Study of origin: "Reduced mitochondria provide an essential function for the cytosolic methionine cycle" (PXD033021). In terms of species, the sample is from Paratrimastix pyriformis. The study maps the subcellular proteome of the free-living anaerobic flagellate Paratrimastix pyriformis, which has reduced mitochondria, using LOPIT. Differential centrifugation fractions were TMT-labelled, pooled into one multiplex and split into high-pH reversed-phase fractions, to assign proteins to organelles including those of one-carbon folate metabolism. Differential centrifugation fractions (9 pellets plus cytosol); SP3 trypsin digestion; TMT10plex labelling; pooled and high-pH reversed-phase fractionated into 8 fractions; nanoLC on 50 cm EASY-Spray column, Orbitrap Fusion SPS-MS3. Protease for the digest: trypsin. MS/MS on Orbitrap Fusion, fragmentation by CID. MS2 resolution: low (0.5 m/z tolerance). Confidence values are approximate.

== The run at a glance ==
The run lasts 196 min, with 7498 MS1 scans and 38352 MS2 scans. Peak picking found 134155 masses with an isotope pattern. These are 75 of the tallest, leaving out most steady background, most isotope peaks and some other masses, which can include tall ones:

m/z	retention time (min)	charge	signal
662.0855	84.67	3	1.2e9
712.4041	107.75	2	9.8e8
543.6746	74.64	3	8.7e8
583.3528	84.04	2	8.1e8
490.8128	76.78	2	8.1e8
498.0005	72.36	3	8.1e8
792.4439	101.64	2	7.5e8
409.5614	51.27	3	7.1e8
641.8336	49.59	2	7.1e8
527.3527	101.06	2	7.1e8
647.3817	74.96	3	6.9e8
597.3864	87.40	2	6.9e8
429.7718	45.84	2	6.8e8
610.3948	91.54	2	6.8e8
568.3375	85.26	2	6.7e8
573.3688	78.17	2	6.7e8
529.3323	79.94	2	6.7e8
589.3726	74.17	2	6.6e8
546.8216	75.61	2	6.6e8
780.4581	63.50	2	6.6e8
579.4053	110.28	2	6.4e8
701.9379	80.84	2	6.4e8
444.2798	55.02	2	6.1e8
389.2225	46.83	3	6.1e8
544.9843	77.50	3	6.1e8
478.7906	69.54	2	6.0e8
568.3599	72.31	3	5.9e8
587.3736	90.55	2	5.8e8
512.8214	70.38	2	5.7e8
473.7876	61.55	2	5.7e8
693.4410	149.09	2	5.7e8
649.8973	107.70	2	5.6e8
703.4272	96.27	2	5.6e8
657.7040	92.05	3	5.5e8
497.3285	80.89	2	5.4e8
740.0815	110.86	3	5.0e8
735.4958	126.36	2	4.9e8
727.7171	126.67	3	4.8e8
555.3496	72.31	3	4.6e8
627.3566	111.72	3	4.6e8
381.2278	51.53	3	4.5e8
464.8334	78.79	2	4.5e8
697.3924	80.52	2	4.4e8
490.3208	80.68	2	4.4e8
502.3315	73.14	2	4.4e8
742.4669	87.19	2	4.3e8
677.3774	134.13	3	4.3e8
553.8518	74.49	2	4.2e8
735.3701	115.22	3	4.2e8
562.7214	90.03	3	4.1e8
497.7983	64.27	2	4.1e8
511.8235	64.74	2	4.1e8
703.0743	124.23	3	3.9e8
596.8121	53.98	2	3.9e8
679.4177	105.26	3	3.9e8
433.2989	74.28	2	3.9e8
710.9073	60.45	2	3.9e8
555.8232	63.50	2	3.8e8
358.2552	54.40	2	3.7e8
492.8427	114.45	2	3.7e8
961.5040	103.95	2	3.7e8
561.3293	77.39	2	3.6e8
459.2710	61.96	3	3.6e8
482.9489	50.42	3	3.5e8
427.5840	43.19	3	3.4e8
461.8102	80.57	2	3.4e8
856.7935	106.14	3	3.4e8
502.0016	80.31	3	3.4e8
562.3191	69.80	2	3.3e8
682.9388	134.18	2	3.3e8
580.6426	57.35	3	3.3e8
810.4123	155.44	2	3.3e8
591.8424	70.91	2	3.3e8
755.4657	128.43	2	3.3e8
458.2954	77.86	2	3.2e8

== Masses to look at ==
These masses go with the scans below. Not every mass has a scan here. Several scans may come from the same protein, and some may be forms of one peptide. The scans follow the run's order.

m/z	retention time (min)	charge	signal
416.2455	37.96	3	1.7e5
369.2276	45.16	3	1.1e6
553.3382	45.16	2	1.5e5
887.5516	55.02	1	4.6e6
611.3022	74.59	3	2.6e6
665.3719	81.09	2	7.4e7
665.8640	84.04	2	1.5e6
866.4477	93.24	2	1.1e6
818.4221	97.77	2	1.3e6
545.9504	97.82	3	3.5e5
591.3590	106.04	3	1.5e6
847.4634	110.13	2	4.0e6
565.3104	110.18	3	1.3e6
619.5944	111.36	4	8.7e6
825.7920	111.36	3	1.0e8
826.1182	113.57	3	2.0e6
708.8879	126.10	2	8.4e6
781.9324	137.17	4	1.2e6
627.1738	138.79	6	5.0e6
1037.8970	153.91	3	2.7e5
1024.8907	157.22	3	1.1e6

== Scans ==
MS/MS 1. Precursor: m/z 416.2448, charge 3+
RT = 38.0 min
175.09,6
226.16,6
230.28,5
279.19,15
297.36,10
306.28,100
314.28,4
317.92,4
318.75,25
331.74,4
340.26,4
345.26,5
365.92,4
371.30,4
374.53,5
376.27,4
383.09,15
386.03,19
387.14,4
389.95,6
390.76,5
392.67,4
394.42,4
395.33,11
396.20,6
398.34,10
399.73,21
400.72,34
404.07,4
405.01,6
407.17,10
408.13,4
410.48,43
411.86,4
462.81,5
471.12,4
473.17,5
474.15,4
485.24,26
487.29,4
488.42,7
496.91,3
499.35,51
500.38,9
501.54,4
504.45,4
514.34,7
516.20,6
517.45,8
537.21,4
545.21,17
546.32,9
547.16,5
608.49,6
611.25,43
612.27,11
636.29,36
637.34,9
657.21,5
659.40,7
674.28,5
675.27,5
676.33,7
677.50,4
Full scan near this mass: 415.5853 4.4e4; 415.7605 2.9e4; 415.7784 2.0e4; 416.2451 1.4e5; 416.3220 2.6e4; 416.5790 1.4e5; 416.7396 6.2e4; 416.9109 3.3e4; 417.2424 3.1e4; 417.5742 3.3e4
Fragment matches:
mz,ion
175.09,y1
386.03,y3
514.34,y4
611.25,y5
306.28,y5²⁺
499.35,b3
636.29,b4
318.75,b4²⁺
410.48,precursor-H2O³⁺
387.14,y3 13C
500.38,b3 13C
612.27,y5 13C
637.34,b4 13C
Match: [TMT6plex]-GIVHPQNPR [75%] / other [25%]

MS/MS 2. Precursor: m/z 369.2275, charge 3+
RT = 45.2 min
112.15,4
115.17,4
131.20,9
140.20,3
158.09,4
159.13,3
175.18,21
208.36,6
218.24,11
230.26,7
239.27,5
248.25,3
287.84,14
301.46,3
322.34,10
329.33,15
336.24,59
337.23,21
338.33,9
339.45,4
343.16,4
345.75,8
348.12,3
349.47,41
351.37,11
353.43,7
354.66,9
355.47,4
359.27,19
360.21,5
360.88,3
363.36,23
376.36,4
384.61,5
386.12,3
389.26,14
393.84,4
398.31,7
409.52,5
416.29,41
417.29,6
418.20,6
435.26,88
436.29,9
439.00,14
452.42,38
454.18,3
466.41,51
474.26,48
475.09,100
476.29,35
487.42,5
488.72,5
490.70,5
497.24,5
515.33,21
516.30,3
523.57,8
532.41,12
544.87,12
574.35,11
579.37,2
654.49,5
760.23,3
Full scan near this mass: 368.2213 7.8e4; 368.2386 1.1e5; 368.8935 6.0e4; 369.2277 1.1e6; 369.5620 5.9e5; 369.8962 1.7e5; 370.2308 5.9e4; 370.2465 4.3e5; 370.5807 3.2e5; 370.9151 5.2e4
Fragment matches:
mz,ion
175.18,y1
435.26,y3
218.24,y3²⁺
345.75,y5²⁺
389.26,y6²⁺
329.33,b1
416.29,b2
515.33,b3
336.24,b4²⁺
466.41,b6²⁺
158.09,y1-NH3
574.35,y4-NH3
398.31,b2-H2O
654.49,b4-NH3
487.42,a3
363.36,precursor-H2O³⁺
436.29,y3 13C
516.30,b3 13C
Match: [TMT6plex]-VSVRPYR [90%]

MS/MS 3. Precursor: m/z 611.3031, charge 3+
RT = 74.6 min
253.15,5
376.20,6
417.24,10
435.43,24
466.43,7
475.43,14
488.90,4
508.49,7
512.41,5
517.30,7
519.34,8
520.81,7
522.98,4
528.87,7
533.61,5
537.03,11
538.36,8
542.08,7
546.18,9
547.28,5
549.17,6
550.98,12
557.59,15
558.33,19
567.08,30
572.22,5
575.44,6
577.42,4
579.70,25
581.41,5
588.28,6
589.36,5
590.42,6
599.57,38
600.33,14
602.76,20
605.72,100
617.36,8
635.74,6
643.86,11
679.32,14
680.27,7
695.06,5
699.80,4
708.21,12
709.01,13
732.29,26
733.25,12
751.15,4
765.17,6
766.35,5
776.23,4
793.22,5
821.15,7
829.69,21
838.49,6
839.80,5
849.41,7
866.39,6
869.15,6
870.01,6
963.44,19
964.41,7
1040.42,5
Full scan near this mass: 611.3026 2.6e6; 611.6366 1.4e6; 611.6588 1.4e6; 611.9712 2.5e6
Fragment matches:
mz,ion
417.24,y3
546.18,y4
617.36,y5
732.29,y6
435.43,y7²⁺
1040.42,y9
520.81,y9²⁺
577.42,y10²⁺
519.34,b3
679.32,b4
849.41,b6
963.44,b7
550.98,b8²⁺
643.86,b10²⁺
708.21,b11²⁺
829.69,b13²⁺
599.57,b9-H2O²⁺
605.72,precursor-H2O³⁺
680.27,b4 13C
733.25,y6 13C
964.41,b7 13C
Match: [TMT6plex]-AFAC[Carbamidomethyl]LGNHDAEIER [99%]

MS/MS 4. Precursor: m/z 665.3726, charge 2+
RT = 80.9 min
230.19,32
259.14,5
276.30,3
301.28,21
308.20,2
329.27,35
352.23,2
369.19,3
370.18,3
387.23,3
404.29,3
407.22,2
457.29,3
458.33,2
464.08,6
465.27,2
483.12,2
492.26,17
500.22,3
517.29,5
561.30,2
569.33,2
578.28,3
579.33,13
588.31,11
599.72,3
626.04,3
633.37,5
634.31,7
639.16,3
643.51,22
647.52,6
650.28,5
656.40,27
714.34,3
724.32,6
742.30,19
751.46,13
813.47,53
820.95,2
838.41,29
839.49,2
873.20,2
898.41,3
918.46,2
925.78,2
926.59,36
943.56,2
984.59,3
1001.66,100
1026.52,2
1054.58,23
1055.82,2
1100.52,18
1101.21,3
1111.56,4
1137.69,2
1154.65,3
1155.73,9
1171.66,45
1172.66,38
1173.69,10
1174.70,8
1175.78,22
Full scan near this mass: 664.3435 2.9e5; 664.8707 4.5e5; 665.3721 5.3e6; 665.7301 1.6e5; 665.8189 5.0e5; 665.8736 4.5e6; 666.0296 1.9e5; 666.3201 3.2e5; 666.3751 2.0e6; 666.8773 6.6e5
Fragment matches:
mz,ion
276.30,y2
404.29,y3
517.29,y4
588.31,y5
751.46,y6
838.41,y7
1001.66,y8
329.27,b1
492.26,b2
579.33,b3
742.30,b4
813.47,b5
926.59,b6
1054.58,b7
1155.73,b8
387.23,y3-NH3
500.22,y4-NH3
984.59,y8-NH3
561.30,b3-H2O
724.32,b4-H2O
1137.69,b8-H2O
301.28,a1
656.40,precursor-H2O²⁺
839.49,y7 13C
Match: [TMT6plex]-VYSYALQTR [99%]

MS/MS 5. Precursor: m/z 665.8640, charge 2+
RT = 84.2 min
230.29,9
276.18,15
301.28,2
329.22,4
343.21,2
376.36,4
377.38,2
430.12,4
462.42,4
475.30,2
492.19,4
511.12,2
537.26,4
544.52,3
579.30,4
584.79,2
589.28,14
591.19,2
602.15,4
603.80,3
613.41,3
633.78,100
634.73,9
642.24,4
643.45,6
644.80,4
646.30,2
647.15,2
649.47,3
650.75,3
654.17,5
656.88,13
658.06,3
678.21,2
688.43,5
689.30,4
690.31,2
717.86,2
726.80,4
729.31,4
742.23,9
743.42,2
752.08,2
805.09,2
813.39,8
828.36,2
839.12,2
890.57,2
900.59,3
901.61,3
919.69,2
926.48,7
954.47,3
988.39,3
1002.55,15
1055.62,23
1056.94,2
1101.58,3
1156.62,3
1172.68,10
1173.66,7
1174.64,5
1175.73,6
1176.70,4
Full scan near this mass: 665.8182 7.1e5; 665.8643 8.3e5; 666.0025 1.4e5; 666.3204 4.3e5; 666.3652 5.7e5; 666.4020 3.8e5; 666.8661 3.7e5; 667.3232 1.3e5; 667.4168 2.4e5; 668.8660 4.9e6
Relative to scan 4, this peptide measures about 0.98 Da heavier. The peaks in common include that scan's b1, b2, b3, b4, b5, b6 and y2.
Fragment matches:
mz,ion
276.18,y2
589.28,y5
1002.55,y8
329.22,b1
492.19,b2
579.30,b3
742.23,b4
813.39,b5
926.48,b6
1055.62,b7
1156.62,b8
656.88,precursor-H2O²⁺
743.42,b4 13C
Match: [TMT6plex]-VYSYALQ[Deamidated]TR [99%]

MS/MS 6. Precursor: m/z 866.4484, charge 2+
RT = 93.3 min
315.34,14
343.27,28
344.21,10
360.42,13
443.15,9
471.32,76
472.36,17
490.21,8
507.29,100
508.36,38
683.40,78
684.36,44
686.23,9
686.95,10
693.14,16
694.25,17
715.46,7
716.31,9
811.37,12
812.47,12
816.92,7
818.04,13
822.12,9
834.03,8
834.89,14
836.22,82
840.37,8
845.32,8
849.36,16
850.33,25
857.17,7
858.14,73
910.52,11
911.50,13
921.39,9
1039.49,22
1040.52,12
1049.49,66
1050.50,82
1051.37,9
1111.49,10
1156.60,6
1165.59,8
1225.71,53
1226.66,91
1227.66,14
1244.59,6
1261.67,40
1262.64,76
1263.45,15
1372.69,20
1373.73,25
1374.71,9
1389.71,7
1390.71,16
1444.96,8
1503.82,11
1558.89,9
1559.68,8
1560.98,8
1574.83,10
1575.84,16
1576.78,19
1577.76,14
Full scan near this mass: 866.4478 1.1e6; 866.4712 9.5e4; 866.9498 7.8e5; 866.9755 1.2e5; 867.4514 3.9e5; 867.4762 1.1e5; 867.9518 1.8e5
Fragment matches:
mz,ion
507.29,y4
921.39,y8
1049.49,y10
1261.67,y12
1389.71,y13
343.27,b1
471.32,b2
683.40,b4
811.37,b6
910.52,b7
1039.49,b8
1225.71,b10
1372.69,b11
490.21,y4-NH3
1244.59,y12-NH3
315.34,a1
472.36,b2 13C
508.36,y4 13C
684.36,b4 13C
1040.52,b8 13C
Match: [TMT6plex]-IQPDGAVEADFANR [99%]

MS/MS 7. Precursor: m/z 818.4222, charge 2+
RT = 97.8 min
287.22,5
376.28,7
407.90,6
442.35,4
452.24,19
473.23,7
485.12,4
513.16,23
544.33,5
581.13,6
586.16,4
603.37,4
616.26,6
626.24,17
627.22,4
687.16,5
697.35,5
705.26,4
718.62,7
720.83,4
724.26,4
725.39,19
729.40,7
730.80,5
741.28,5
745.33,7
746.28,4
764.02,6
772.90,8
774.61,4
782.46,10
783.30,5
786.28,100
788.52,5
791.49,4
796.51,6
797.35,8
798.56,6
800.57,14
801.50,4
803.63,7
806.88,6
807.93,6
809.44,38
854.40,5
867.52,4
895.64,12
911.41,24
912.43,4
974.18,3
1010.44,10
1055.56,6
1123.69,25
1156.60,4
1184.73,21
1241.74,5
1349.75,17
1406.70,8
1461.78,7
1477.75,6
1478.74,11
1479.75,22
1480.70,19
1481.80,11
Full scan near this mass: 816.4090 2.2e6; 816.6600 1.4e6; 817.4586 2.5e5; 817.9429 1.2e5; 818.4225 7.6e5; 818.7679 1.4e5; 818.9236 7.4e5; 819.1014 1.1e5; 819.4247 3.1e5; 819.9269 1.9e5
Fragment matches:
mz,ion
452.24,y4
581.13,y5
741.28,y6
854.40,y7
911.41,y8
1010.44,y9
1123.69,y10
1349.75,y12
287.22,b1
513.16,b3
626.24,b4
725.39,b5
782.46,b6
895.64,b7
1055.56,b8
1184.73,b9
1241.74,b10
1461.78,b12
724.26,y6-NH3
697.35,a5
867.52,a7
1156.60,a9
809.44,precursor-H2O²⁺
627.22,b4 13C
783.30,b6 13C
912.43,y8 13C
Match: [TMT6plex]-GPELVGLC[Carbamidomethyl]EGYGR [99%]

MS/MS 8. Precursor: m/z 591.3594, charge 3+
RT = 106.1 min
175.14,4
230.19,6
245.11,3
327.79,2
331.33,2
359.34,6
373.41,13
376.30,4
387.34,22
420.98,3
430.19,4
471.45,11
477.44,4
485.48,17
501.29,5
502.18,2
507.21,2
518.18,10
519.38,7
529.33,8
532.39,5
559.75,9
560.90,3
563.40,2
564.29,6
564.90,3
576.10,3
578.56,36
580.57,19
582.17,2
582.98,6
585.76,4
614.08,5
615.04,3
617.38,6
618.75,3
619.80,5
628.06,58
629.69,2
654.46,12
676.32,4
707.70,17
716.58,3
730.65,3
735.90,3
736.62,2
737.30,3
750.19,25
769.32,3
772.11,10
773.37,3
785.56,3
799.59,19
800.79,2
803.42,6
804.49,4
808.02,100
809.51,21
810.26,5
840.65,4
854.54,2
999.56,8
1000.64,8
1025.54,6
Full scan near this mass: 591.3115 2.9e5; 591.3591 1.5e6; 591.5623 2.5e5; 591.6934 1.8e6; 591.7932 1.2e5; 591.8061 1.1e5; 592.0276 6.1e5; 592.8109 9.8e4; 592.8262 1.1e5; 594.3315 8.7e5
Fragment matches:
mz,ion
175.14,y1
518.18,y4
617.38,y5
803.42,y6
999.56,y8
707.70,y10²⁺
359.34,b1
773.37,b3
387.34,b3²⁺
485.48,b5²⁺
578.56,b6²⁺
628.06,b7²⁺
750.19,b9²⁺
799.59,b10²⁺
501.29,y4-NH3
Match: [TMT6plex]-EGK[TMT6plex]PVWVPFVR [99%]

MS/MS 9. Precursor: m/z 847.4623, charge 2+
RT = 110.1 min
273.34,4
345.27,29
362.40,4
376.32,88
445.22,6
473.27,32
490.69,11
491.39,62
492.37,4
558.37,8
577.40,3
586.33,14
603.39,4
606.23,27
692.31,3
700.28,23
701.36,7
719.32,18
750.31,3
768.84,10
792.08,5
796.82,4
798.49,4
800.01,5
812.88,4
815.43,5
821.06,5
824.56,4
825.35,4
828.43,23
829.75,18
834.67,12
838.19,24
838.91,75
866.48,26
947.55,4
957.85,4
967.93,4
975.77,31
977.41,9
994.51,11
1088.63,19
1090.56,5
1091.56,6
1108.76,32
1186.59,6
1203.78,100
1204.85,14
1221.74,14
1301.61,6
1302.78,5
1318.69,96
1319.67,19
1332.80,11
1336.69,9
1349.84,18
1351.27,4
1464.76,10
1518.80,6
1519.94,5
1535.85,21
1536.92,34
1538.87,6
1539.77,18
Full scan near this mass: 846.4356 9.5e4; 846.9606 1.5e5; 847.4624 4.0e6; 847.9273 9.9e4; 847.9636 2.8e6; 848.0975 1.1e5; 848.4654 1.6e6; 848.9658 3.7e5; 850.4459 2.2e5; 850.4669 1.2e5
Fragment matches:
mz,ion
376.32,y1
491.39,y2
606.23,y3
719.32,y4
866.48,y5
994.51,y6
1108.76,y7
1221.74,y8
1349.84,y9
345.27,b1
473.27,b2
586.33,b3
700.28,b4
828.43,b5
1088.63,b7
1203.78,b8
1318.69,b9
1090.56,y7-H2O
1091.56,y7-NH3
1332.80,y9-NH3
1186.59,b8-NH3
1301.61,b9-NH3
445.22,a2
558.37,a3
947.55,a6
838.91,precursor-H2O²⁺
492.37,y2 13C
1204.85,b8 13C
1302.78,b9-NH3 13C
1319.67,b9 13C
Match: [TMT6plex]-DQLNQFLDDK[TMT6plex] [99%]

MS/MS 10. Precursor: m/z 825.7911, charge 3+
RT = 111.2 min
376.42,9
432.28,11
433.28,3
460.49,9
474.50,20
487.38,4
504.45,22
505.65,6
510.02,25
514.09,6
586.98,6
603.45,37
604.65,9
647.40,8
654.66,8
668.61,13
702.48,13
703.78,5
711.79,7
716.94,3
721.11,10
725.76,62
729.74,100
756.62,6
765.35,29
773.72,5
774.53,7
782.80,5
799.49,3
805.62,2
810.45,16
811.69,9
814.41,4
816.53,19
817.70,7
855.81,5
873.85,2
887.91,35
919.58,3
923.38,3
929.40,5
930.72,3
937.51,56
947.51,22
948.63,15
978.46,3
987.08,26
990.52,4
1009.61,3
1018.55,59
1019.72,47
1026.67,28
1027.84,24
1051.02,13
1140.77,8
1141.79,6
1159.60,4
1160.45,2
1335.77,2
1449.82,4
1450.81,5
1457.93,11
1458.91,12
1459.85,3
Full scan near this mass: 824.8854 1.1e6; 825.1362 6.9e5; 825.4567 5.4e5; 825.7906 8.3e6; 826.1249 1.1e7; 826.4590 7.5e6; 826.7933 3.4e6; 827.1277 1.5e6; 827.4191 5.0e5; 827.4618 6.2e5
Fragment matches:
mz,ion
376.42,y1
504.45,y2
603.45,y3
702.48,y4
816.53,y5
1026.67,y7
514.09,y7²⁺
1140.77,y8
1457.93,y11
729.74,y11²⁺
647.40,b4
810.45,b5
947.51,b6
474.50,b6²⁺
1018.55,b7
510.02,b7²⁺
586.98,b9²⁺
1335.77,b10
668.61,b10²⁺
1449.82,b11
725.76,b11²⁺
887.91,b14²⁺
1051.02,b17²⁺
487.38,y2-NH3
799.49,y5-NH3
1009.61,y7-NH3
721.11,y11-NH3²⁺
990.52,a7
604.65,y3 13C
817.70,y5 13C
948.63,b6 13C
1019.72,b7 13C
1141.79,y8 13C
1458.91,y11 13C
Match: [TMT6plex]-FGVNYHAPGYNPLNVVQK[TMT6plex] [99%]

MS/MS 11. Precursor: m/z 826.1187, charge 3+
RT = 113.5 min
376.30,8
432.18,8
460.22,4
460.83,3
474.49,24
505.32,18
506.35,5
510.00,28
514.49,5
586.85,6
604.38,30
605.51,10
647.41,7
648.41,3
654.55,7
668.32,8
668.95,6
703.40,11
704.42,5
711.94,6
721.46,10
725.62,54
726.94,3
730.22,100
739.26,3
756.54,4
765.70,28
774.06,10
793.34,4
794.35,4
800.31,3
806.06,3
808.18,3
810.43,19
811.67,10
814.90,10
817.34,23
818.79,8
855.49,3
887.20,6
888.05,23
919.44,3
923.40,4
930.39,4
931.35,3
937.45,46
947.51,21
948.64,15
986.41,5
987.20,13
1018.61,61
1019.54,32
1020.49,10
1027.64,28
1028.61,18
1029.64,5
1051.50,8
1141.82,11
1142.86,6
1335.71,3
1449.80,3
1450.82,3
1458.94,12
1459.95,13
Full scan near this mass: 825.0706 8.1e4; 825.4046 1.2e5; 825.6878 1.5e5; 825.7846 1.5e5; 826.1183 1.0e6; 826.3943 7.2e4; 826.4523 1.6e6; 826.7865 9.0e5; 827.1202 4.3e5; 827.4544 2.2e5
Against scan 10, the neutral mass is about 0.98 Da heavier. The peaks in common include scan 10's b9²⁺, b10, b10²⁺, b11, b11²⁺, y1, y7²⁺ and y11²⁺.
Fragment matches:
mz,ion
376.30,y1
505.32,y2
604.38,y3
703.40,y4
1027.64,y7
514.49,y7²⁺
1141.82,y8
1458.94,y11
730.22,y11²⁺
765.70,y12²⁺
647.41,b4
810.43,b5
947.51,b6
474.49,b6²⁺
1018.61,b7
510.00,b7²⁺
586.85,b9²⁺
1335.71,b10
668.32,b10²⁺
1449.80,b11
725.62,b11²⁺
774.06,b12²⁺
937.45,b15²⁺
793.34,b5-NH3
506.35,y2 13C
605.51,y3 13C
648.41,b4 13C
704.42,y4 13C
948.64,b6 13C
1019.54,b7 13C
1028.61,y7 13C
1142.86,y8 13C
1450.82,b11 13C
1459.95,y11 13C
Match: [TMT6plex]-FGVNYHAPGYNPLNVVQ[Deamidated]K[TMT6plex] [99%]

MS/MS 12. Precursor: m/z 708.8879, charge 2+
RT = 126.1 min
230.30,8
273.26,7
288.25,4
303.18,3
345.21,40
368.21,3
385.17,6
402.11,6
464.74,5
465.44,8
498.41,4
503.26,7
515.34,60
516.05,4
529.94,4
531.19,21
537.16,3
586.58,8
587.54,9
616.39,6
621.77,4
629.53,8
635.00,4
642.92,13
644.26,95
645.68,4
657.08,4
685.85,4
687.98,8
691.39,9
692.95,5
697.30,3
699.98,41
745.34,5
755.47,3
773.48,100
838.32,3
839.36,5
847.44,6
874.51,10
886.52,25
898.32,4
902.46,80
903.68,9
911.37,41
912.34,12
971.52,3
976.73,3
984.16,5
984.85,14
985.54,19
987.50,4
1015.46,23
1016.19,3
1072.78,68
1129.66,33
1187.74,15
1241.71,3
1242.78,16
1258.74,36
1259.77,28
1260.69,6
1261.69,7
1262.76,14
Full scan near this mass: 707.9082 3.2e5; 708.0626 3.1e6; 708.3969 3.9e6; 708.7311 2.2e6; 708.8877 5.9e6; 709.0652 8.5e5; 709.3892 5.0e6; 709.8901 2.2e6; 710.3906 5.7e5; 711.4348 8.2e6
Fragment matches:
mz,ion
288.25,y2
402.11,y3
515.34,y4
773.48,y6
886.52,y7
1072.78,y8
345.21,b1
531.19,b2
902.46,b5
1015.46,b6
1129.66,b7
1242.78,b8
385.17,y3-NH3
498.41,y4-NH3
503.26,a2
616.39,a3
874.51,a5
987.50,a6
644.26,y5 or b3
699.98,precursor-H2O²⁺
Match: [TMT6plex]-DWLEEINIR [99%]

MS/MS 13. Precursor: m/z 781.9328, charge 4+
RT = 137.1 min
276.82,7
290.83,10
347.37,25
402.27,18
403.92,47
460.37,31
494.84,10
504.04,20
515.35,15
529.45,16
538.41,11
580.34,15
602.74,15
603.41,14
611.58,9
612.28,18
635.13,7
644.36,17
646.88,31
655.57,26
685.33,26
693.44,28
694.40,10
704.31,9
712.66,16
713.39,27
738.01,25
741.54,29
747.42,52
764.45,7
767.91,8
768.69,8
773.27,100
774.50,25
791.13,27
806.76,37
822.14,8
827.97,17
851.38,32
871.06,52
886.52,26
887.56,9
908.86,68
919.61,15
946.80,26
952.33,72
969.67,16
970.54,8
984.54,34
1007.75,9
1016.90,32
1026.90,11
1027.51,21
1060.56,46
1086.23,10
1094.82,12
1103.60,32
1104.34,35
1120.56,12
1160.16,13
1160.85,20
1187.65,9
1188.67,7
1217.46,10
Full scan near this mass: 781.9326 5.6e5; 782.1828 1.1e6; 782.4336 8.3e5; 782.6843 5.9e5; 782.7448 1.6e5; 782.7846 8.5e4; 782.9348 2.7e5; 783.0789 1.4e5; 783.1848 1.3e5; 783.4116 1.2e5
Compared with scan 12, the neutral mass is about 1707.94 Da heavier. The peaks in common include that scan's y3, y4, y6 and y7.
Fragment matches:
mz,ion
402.27,y3
515.35,y4
644.36,y5
773.27,y6
886.52,y7
1187.65,y9
851.38,y12²⁺
952.33,y14²⁺
635.13,y14³⁺
1016.90,y15²⁺
1103.60,y17²⁺
1160.16,y18²⁺
580.34,b3
290.83,b3²⁺
693.44,b4
347.37,b4²⁺
806.76,b5
403.92,b5²⁺
919.61,b6
460.37,b6²⁺
504.04,b7²⁺
655.57,b10²⁺
741.54,b12²⁺
791.13,b13²⁺
969.67,b14²⁺
646.88,b14³⁺
1027.51,b15²⁺
685.33,b15³⁺
1120.56,b16²⁺
747.42,b16³⁺
827.97,b18³⁺
871.06,b19³⁺
946.80,b21³⁺
984.54,b22³⁺
767.91,y18-H2O³⁺
908.86,y13²⁺ or b20³⁺
694.40,b4 13C
887.56,y7 13C
1188.67,y9 13C
Match: [TMT6plex]-HNVLIISSESDGVK[TMT6plex]DWLEEINIR [99%]

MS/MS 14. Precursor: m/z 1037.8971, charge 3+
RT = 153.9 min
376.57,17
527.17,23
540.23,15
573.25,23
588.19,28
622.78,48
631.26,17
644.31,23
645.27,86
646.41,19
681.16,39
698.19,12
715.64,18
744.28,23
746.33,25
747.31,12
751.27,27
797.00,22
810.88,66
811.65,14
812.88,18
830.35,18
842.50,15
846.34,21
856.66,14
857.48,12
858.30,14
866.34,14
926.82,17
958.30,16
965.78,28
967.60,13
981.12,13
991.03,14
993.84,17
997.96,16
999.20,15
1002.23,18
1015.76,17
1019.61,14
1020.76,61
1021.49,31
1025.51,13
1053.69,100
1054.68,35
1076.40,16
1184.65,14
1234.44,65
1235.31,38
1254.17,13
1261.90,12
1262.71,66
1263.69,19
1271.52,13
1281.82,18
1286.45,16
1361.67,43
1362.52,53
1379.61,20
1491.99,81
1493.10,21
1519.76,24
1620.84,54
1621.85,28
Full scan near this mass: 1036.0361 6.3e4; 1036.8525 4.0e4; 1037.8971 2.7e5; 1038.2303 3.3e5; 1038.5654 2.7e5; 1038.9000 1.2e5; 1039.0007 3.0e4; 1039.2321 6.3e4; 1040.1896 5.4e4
Fragment matches:
mz,ion
588.19,y3
645.27,y4
744.28,y5
1053.69,y8
1281.82,y10
698.19,y11²⁺
1491.99,y12
797.00,y13²⁺
1025.51,y18²⁺
573.25,b3
846.34,b6
1361.67,b11
1519.76,b13
1620.84,b14
810.88,b14²⁺
1184.65,b21²⁺
1234.44,b22²⁺
1262.71,b23²⁺ or b10
646.41,y4 13C
1054.68,y8 13C
1493.10,y12 13C
1621.85,b14 13C
Match: [TMT6plex]-VDESADSETVVSATPLDIPVIVGPN[Deamidated]K[TMT6plex] [98%]

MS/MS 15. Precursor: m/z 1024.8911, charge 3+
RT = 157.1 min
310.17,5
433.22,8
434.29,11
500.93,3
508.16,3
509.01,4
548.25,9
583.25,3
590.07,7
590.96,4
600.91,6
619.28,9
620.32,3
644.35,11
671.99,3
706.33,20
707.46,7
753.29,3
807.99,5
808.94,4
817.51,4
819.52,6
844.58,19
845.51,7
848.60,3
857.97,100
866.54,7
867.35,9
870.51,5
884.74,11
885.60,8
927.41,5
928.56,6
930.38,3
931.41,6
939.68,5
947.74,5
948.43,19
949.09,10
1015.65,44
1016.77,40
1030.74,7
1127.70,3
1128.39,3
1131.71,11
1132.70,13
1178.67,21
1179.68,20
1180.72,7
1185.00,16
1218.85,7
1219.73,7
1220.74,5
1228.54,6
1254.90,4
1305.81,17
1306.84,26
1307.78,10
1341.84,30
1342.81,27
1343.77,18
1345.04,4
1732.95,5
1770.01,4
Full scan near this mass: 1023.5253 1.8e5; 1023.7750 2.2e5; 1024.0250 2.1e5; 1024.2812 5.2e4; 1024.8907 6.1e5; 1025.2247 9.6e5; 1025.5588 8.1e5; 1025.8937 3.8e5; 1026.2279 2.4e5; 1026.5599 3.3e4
Fragment matches:
mz,ion
433.22,y2
548.25,y3
619.28,y4
310.17,y4²⁺
706.33,y5
819.52,y6
1015.65,y8
1178.67,y9
590.07,y9²⁺
1341.84,y10
884.74,y14²⁺
434.29,b2
644.35,b4
844.58,b6
931.41,b7
1131.71,b9
1305.81,b11
866.54,b15²⁺
948.43,b16²⁺
1127.70,b19²⁺
807.99,b14-H2O²⁺
620.32,y4 13C
707.46,y5 13C
845.51,b6 13C
1342.81,y10 13C
Match: [TMT6plex]-GFPLTVSSLSSPETVYYPVLSADGK[TMT6plex] [99%]

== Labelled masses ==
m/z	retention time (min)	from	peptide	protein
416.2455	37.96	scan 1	[TMT6plex]-GIVHPQNPR (uncertain)	poly(ADP-ribose) glycohydrolase (A0ABQ8V1K3), if the peptide is right
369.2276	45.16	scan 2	[TMT6plex]-VSVRPYR	Dolichyl-diphosphooligosaccharide--protein glycosyltransferase 48 kDa subunit (A0ABQ8UM99)
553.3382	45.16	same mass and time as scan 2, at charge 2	[TMT6plex]-VSVRPYR	Dolichyl-diphosphooligosaccharide--protein glycosyltransferase 48 kDa subunit (A0ABQ8UM99)
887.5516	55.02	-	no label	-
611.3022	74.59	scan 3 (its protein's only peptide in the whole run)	[TMT6plex]-AFAC[Carbamidomethyl]LGNHDAEIER	Calcineurin-like phosphoesterase domain-containing protein (A0ABQ8UKA7) (rests on one peptide)
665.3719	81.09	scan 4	[TMT6plex]-VYSYALQTR	Dolichyl-diphosphooligosaccharide--protein glycosyltransferase 48 kDa subunit (A0ABQ8UM99)
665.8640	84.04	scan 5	[TMT6plex]-VYSYALQ[Deamidated]TR	Dolichyl-diphosphooligosaccharide--protein glycosyltransferase 48 kDa subunit (A0ABQ8UM99)
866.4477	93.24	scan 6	[TMT6plex]-IQPDGAVEADFANR	poly(ADP-ribose) glycohydrolase (A0ABQ8V1K3)
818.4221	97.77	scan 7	[TMT6plex]-GPELVGLC[Carbamidomethyl]EGYGR	poly(ADP-ribose) glycohydrolase (A0ABQ8V1K3)
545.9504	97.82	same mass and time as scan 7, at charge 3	[TMT6plex]-GPELVGLC[Carbamidomethyl]EGYGR	poly(ADP-ribose) glycohydrolase (A0ABQ8V1K3)
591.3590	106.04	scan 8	[TMT6plex]-EGK[TMT6plex]PVWVPFVR	Dolichyl-diphosphooligosaccharide--protein glycosyltransferase 48 kDa subunit (A0ABQ8UM99)
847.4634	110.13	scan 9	[TMT6plex]-DQLNQFLDDK[TMT6plex]	Dolichyl-diphosphooligosaccharide--protein glycosyltransferase 48 kDa subunit (A0ABQ8UM99)
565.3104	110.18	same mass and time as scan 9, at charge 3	[TMT6plex]-DQLNQFLDDK[TMT6plex]	Dolichyl-diphosphooligosaccharide--protein glycosyltransferase 48 kDa subunit (A0ABQ8UM99)
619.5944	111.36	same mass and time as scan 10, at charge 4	[TMT6plex]-FGVNYHAPGYNPLNVVQK[TMT6plex]	Dolichyl-diphosphooligosaccharide--protein glycosyltransferase 48 kDa subunit (A0ABQ8UM99)
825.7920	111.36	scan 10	[TMT6plex]-FGVNYHAPGYNPLNVVQK[TMT6plex]	Dolichyl-diphosphooligosaccharide--protein glycosyltransferase 48 kDa subunit (A0ABQ8UM99)
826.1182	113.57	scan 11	[TMT6plex]-FGVNYHAPGYNPLNVVQ[Deamidated]K[TMT6plex]	Dolichyl-diphosphooligosaccharide--protein glycosyltransferase 48 kDa subunit (A0ABQ8UM99)
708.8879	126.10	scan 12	[TMT6plex]-DWLEEINIR	Dolichyl-diphosphooligosaccharide--protein glycosyltransferase 48 kDa subunit (A0ABQ8UM99)
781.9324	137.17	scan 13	[TMT6plex]-HNVLIISSESDGVK[TMT6plex]DWLEEINIR	Dolichyl-diphosphooligosaccharide--protein glycosyltransferase 48 kDa subunit (A0ABQ8UM99)
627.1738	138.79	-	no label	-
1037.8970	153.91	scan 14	[TMT6plex]-VDESADSETVVSATPLDIPVIVGPN[Deamidated]K[TMT6plex]	Dolichyl-diphosphooligosaccharide--protein glycosyltransferase 48 kDa subunit (A0ABQ8UM99)
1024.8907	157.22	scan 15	[TMT6plex]-GFPLTVSSLSSPETVYYPVLSADGK[TMT6plex]	Dolichyl-diphosphooligosaccharide--protein glycosyltransferase 48 kDa subunit (A0ABQ8UM99)

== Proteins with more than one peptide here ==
- Scans 2, 4, 5, 8, 9, 10, 11, 12, 13, 14 and 15: 9 peptides of Dolichyl-diphosphooligosaccharide--protein glycosyltransferase 48 kDa subunit (PAPYR_4005, A0ABQ8UM99). These scans cover residues 97-155, 163-196, 296-306 and 348-372 of its 415 residues.
- Scans 6 and 7: 2 peptides of poly(ADP-ribose) glycohydrolase (PAPYR_186, A0ABQ8V1K3). These scans cover residues 201-214 and 258-270 of its 745 residues. Scan 1 may belong here too.